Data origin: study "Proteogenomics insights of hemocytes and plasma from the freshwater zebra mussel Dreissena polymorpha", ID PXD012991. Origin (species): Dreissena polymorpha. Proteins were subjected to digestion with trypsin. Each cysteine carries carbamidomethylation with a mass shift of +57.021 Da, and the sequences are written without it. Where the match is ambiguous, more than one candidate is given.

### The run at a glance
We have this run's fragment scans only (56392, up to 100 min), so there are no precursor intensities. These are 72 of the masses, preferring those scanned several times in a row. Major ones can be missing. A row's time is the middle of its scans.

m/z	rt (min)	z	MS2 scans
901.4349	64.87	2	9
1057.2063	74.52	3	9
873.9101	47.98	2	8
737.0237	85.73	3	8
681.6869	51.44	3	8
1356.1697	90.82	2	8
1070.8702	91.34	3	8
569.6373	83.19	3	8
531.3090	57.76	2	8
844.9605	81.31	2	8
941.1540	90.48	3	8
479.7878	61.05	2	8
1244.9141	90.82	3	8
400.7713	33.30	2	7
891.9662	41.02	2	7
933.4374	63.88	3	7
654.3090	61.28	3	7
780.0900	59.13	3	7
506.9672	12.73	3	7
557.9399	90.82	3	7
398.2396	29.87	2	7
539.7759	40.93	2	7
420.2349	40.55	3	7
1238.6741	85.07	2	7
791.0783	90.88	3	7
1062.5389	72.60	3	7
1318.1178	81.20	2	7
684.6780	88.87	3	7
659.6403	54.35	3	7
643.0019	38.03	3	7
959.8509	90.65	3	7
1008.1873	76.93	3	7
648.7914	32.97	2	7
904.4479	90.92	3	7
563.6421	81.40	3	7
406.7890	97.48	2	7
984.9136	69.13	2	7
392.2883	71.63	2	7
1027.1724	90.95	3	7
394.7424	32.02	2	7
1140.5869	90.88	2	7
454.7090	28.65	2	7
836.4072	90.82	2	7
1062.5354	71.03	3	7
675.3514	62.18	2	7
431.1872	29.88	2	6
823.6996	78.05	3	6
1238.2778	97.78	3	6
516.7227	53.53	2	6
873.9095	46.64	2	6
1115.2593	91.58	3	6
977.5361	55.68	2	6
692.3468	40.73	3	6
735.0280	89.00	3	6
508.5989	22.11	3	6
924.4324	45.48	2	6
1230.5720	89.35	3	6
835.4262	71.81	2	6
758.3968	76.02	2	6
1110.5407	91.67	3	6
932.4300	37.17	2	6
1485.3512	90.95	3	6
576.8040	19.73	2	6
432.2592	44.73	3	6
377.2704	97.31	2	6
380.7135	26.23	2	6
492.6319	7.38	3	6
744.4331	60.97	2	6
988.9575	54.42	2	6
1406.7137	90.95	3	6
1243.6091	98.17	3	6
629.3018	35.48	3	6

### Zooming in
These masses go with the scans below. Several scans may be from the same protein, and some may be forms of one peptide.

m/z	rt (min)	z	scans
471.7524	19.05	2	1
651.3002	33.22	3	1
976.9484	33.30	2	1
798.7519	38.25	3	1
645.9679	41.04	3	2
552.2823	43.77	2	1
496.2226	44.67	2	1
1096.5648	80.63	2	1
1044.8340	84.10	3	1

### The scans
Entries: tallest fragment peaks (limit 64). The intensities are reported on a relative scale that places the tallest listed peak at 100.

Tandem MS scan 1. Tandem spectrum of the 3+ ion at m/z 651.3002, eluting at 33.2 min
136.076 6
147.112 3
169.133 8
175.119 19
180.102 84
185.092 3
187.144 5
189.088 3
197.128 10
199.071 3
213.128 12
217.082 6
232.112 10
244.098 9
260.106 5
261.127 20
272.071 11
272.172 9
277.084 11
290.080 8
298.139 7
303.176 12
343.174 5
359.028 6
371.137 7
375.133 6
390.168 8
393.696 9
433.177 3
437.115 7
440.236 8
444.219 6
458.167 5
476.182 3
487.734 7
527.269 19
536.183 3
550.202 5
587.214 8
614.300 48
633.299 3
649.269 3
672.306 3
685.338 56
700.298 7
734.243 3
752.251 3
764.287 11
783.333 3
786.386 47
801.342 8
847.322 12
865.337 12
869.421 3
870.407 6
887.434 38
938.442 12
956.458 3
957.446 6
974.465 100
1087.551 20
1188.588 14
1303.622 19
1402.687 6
Ranked matches:
1. IM(+15.99)ECVDTISTTASSHQR [high]
Protein: ATP-dependent 6-phosphofructokinase (DPMN_022614, A0A9D4NMT4)
Ion assignments: y1 175.119 | y2 303.176 | y3 440.236 | y4 527.269 | y5 614.300 | y6 685.338 | y6^2 343.174 | y7 786.386 | y7^2 393.696 | y8 887.434 | y8^2 444.219 | y9 974.465 | y9^2 487.734 | y10 1087.551 | y11 1188.588 | y12 1303.622 | y13 1402.687 | b2 261.127 | b3 390.168 | b4 550.202 | b5 649.269 | b6 764.287 | b7 865.337 | y8-18 869.421 | y8-17 870.407 | y9-18 956.458 | y9-17 957.446 | b2-64 197.128 | b6-64 700.298 | b7-64 801.342 | b7-18 847.322 | int(ST) 189.088 | int(DT-18) 199.071 | int(DT) 217.082 | int(CV-28) 232.112 | int(CV) 260.106 | int(EC-18) 272.071 | int(M(+15.99)E) 277.084 | int(EC) 290.080 | int(CVD) 375.133 | int(M(+15.99)EC) 437.115 | int(CVDT) 476.182 | int(M(+15.99)ECV) 536.183

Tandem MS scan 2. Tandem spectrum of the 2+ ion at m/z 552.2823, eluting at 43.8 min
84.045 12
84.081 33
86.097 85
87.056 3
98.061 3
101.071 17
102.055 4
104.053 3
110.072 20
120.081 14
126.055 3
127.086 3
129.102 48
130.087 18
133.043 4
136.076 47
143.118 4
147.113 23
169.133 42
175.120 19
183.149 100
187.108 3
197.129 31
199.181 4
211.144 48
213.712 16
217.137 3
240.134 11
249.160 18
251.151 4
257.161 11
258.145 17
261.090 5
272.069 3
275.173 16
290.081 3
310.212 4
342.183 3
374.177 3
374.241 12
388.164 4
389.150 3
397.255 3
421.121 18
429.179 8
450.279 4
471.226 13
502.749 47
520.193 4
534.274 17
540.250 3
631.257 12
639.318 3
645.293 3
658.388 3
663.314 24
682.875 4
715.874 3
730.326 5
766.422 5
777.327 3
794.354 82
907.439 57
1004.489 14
Ranked matches:
1. VPLMECVQK [high]
Protein: ATP-dependent 6-phosphofructokinase (DPMN_022614, A0A9D4NMT4)
Ion assignments: y1 147.113 | y2 275.173 | y3 374.241 | y4 534.274 | y5 663.314 | y6 794.354 | y7 907.439 | y8 1004.489 | y8^2 502.749 | b2 197.129 | b3 310.212 | b6 730.326 | y1-18 129.102 | y1-17 130.087 | y2-18 257.161 | y2-17 258.145 | y6-17 777.327 | a2 169.133 | int(PL-28) 183.149 | int(PL) 211.144 | int(ME) 261.090 | int(EC-18) 272.069 | int(EC) 290.081 | int(PLM) 342.183 | int(LME) 374.177 | int(CVQ) 388.164 | int(ECV) 389.150 | int(MEC) 421.121 | int(PLME) 471.226 | int(MECV) 520.193 | int(PLMEC) 631.257 | immonium E-18 84.045 | immonium K-17 84.081 | immonium L/I 86.097 | immonium Q 101.071 | immonium E 102.055 | immonium M 104.053 | immonium C(cam) 133.043

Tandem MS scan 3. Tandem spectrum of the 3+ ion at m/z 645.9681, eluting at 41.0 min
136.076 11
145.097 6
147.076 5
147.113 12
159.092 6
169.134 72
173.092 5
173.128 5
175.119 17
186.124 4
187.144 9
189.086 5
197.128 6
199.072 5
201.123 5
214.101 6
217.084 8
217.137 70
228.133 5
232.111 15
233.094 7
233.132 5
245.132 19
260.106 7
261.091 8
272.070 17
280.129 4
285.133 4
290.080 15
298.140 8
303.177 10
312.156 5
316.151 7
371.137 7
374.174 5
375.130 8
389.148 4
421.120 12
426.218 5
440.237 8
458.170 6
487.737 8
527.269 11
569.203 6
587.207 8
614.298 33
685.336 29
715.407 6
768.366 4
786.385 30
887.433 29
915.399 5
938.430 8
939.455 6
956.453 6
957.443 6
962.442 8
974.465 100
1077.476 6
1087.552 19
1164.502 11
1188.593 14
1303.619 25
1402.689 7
Compared with scan 1, this peptide measures about 16.00 Da lighter. Shared peaks include that scan's y7, y8, y9, y9^2, y10, y11, y12 and y13. Moved by the same mass: scan 1's b2 to 245.132, b3 to 374.174.
Ranked matches:
1. IMECVDTISTTASSHQR [high]
Protein: ATP-dependent 6-phosphofructokinase (DPMN_022614, A0A9D4NMT4)
Ion assignments: y1 175.119 | y2 303.177 | y3 440.237 | y4 527.269 | y5 614.298 | y6 685.336 | y7 786.385 | y8 887.433 | y9 974.465 | y9^2 487.737 | y10 1087.552 | y11 1188.593 | y12 1303.619 | y13 1402.689 | b2 245.132 | b3 374.174 | b8 962.442 | y7-18 768.366 | y9-18 956.453 | y9-17 957.443 | a2 217.137 | int(TA-28) 145.097 | int(TA) 173.092 | int(IS-28) 173.128 | int(ST) 189.086 | int(DT-18) 199.072 | int(IS) 201.123 | int(DT) 217.084 | int(CV-28) 232.111 | int(ME-28) 233.094 | int(CV) 260.106 | int(ME) 261.091 | int(EC-18) 272.070 | int(EC) 290.080 | int(VDT-18) 298.140 | int(VDT) 316.151 | int(ECV-18) 371.137 | int(CVD) 375.130 | int(ECV) 389.148 | int(MEC) 421.120

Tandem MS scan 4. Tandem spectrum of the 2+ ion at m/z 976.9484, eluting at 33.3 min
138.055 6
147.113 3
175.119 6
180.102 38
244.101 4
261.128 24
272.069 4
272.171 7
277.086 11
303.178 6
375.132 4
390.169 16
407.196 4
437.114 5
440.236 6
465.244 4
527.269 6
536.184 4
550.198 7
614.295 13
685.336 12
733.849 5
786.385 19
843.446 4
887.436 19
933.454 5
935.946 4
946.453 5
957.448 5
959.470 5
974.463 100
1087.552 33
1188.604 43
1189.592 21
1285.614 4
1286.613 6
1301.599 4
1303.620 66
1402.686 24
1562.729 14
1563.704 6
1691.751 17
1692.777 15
Ranked matches:
1. IM(+15.99)ECVDTISTTASSHQR via the M+1 peak [high]
Protein: ATP-dependent 6-phosphofructokinase (DPMN_022614, A0A9D4NMT4)
Ion assignments: y1 175.119 | y2 303.178 | y3 440.236 | y4 527.269 | y5 614.295 | y6 685.336 | y7 786.385 | y8 887.436 | y9 974.463 | y10 1087.552 | y11 1188.604 | y12 1303.620 | y13 1402.686 | y14 1562.729 | y15 1691.751 | b2 261.128 | b3 390.169 | b4 550.198 | y9-17 957.448 | y12-18 1285.614 | y12-17 1286.613 | int(M(+15.99)E) 277.086 | int(CVD) 375.132 | int(M(+15.99)EC) 437.114 | int(M(+15.99)ECV) 536.184

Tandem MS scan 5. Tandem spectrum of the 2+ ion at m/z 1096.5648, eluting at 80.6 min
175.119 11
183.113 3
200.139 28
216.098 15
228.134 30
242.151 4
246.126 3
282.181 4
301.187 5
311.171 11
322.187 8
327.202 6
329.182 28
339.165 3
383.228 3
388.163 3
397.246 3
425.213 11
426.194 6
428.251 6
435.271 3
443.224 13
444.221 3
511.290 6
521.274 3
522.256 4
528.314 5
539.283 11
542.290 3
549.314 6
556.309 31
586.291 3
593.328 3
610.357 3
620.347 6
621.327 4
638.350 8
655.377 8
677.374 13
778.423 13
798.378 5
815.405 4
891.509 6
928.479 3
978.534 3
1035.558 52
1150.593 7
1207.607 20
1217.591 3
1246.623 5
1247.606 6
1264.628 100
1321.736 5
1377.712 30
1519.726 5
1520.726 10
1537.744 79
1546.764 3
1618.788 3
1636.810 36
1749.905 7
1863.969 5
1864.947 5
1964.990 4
Ranked matches:
1. NITNLVCIGGDGSLTGANIFR [high]
Protein: ATP-dependent 6-phosphofructokinase (DPMN_022614, A0A9D4NMT4)
Ion assignments: y1 175.119 | y2 322.187 | y3 435.271 | y4 549.314 | y5 620.347 | y6 677.374 | y7 778.423 | y8 891.509 | y9 978.534 | y10 1035.558 | y11 1150.593 | y12 1207.607 | y13 1264.628 | y14 1377.712 | y15 1537.744 | y16 1636.810 | y17 1749.905 | y19 1964.990 | b2 228.134 | b3 329.182 | b4 443.224 | b5 556.309 | b6 655.377 | b7 815.405 | y13-18 1246.623 | y13-17 1247.606 | y15-18 1519.726 | y15-17 1520.726 | y16-18 1618.788 | b3-18 311.171 | b4-18 425.213 | b4-17 426.194 | b5-17 539.283 | b6-17 638.350 | b7-17 798.378 | a2 200.139 | a3 301.187 | a5 528.314 | int(TN) 216.098 | int(NLV) 327.202 | int(CIGG) 388.163 | int(TNLV) 428.251

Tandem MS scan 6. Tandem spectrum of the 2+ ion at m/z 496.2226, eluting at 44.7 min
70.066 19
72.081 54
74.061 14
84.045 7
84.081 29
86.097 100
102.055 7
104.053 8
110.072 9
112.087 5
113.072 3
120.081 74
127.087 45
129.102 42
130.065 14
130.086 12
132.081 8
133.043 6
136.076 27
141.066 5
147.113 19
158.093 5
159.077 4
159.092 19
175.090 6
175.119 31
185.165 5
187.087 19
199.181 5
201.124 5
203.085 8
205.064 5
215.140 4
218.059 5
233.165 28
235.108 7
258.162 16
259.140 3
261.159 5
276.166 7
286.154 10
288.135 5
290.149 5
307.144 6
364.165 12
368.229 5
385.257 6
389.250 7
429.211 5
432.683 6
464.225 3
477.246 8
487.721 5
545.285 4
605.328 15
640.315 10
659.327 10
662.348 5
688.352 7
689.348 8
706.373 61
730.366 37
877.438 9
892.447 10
Ranked matches:
1. M(+15.99)GFYLGCK [high]
Protein: ATP-dependent 6-phosphofructokinase (DPMN_022614, A0A9D4NMT4)
Ion assignments: y1 147.113 | y2 307.144 | y3 364.165 | y4 477.246 | y5 640.315 | b2 205.064 | y1-18 129.102 | y1-17 130.086 | b2-64 141.066 | b3-64 288.135 | prec-64^2 464.225 | immonium K-17 84.081 | immonium L/I 86.097 | immonium M 104.053 | immonium F 120.081 | immonium C(cam) 133.043 | immonium Y 136.076
Likely co-fragmented peptide: VWTSELTR, charge 2, m/z 496.26; its peaks: y1 175.119 | y2 276.166 | b2 286.154 | y3 389.250 | y5 605.328 | y6 706.373 | y7 892.447

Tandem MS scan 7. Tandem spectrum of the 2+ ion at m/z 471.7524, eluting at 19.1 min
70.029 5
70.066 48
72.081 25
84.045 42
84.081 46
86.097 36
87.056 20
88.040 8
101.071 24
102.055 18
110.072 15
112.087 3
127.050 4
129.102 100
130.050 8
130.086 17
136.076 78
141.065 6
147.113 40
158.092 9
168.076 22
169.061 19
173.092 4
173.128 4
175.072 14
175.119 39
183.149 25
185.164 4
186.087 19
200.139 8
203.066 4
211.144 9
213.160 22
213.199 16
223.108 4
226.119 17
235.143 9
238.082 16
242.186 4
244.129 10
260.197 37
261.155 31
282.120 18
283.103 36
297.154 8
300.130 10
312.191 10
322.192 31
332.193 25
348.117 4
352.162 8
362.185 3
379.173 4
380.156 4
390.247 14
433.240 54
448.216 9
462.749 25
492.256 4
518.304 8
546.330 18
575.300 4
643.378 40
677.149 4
Ranked matches:
1. QGNPITANK [high]
Protein: ATP-dependent 6-phosphofructokinase (DPMN_022614, A0A9D4NMT4)
Ion assignments: y1 147.113 | y2 261.155 | y3 332.193 | y4 433.240 | y5 546.330 | y6 643.378 | y6^2 322.192 | b2 186.087 | b3 300.130 | y1-18 129.102 | y1-17 130.086 | y2-17 244.129 | b2-18 168.076 | b2-17 169.061 | b3-18 282.120 | b3-17 283.103 | b4-18 379.173 | b4-17 380.156 | b5-18 492.256 | a1 101.071 | a2 158.092 | prec-18^2 462.749 | int(TA) 173.092 | int(PI-28) 183.149 | int(PI) 211.144 | int(PIT) 312.191 | immonium P 70.066 | immonium Q-17 84.045 | immonium K-17 84.081 | immonium L/I 86.097 | immonium N 87.056

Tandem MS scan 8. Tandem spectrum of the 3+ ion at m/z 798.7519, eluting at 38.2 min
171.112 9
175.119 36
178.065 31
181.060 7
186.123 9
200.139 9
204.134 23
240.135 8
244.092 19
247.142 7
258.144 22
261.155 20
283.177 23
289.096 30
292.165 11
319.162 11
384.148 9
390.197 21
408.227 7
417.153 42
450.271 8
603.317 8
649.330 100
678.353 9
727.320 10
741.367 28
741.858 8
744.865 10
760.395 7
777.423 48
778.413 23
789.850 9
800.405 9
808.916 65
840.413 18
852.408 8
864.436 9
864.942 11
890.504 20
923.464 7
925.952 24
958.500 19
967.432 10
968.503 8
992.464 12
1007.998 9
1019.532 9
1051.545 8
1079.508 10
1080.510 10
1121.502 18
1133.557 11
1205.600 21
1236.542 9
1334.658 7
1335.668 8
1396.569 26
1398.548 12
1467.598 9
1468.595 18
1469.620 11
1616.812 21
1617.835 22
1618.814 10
Ranked matches:
1. KYSVAVEPGKEGEEIKPGSFGGK via the M+1 peak [high]
Protein: ATP-dependent 6-phosphofructokinase (DPMN_022614, A0A9D4NMT4)
Ion assignments: y2 204.134 | y3 261.155 | y4 408.227 | y7 649.330 | y9 890.504 | y12 1205.600 | y12^2 603.317 | y13 1334.658 | y15^2 760.395 | y19^2 958.500 | y21^2 1051.545 | b2 292.165 | b7 777.423 | b15 1616.812 | b15^2 808.916 | y2-18 186.123 | y17-17^2 864.942 | b15-17^2 800.405 | b16-17^2 864.436 | int(SVA-18) 240.135 | int(SVA) 258.144 | int(PGK) 283.177 | y13 iso1 1335.668

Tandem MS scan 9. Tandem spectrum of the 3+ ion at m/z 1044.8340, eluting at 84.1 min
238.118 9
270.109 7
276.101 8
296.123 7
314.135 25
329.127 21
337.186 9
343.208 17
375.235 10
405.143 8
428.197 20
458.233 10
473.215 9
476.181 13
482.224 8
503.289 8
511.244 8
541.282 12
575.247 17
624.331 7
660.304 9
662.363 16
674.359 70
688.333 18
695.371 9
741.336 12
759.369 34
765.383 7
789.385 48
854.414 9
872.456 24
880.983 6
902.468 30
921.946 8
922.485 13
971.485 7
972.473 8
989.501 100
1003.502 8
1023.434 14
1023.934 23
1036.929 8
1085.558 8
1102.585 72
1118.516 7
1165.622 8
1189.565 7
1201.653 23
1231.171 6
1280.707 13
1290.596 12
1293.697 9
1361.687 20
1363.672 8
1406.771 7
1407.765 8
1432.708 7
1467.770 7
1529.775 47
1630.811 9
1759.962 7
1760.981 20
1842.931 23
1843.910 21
Ranked matches:
1. M(+15.99)GAEAVLALMDATPDTPACVISLDGNQTVR [high]
Protein: ATP-dependent 6-phosphofructokinase (DPMN_022614, A0A9D4NMT4)
Ion assignments: y3 375.235 | y4 503.289 | y6 674.359 | y7 789.385 | y8 902.468 | y9 989.501 | y10 1102.585 | y11 1201.653 | y12 1361.687 | y13 1432.708 | y14 1529.775 | y14^2 765.383 | y15 1630.811 | y17^2 921.946 | y18^2 972.473 | b3 276.101 | b4 405.143 | b5 476.181 | b6 575.247 | b7 688.333 | b8 759.369 | b9 872.456 | b10 1003.502 | b11 1118.516 | b12 1189.565 | b13 1290.596 | y9-18 971.485 | y10-17 1085.558 | b7-64 624.331 | b8-64 695.371 | int(TPD-18) 296.123 | int(TPD) 314.135 | int(PAC) 329.127 | int(PACV) 428.197 | int(PDTPA) 482.224 | int(PACVI) 541.282

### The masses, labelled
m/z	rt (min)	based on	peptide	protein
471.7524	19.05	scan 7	QGNPITANK	ATP-dependent 6-phosphofructokinase (A0A9D4NMT4)
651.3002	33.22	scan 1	IM(+15.99)ECVDTISTTASSHQR	ATP-dependent 6-phosphofructokinase (A0A9D4NMT4)
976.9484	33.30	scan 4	IM(+15.99)ECVDTISTTASSHQR via the M+1 peak	ATP-dependent 6-phosphofructokinase (A0A9D4NMT4)
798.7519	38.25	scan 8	KYSVAVEPGKEGEEIKPGSFGGK via the M+1 peak	ATP-dependent 6-phosphofructokinase (A0A9D4NMT4)
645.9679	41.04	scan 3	IMECVDTISTTASSHQR	ATP-dependent 6-phosphofructokinase (A0A9D4NMT4)
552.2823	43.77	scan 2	VPLMECVQK	ATP-dependent 6-phosphofructokinase (A0A9D4NMT4)
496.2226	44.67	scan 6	M(+15.99)GFYLGCK	ATP-dependent 6-phosphofructokinase (A0A9D4NMT4)
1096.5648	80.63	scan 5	NITNLVCIGGDGSLTGANIFR	ATP-dependent 6-phosphofructokinase (A0A9D4NMT4)
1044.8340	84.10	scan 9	M(+15.99)GAEAVLALMDATPDTPACVISLDGNQTVR	ATP-dependent 6-phosphofructokinase (A0A9D4NMT4)

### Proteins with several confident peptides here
- Scans 1, 2, 3, 4, 5, 6, 7, 8 and 9: 7 peptides of ATP-dependent 6-phosphofructokinase (DPMN_022614, A0A9D4NMT4). These scans cover residues 10-32, 56-63, 125-145, 201-217, 286-294 and 332-370 of its 813 residues.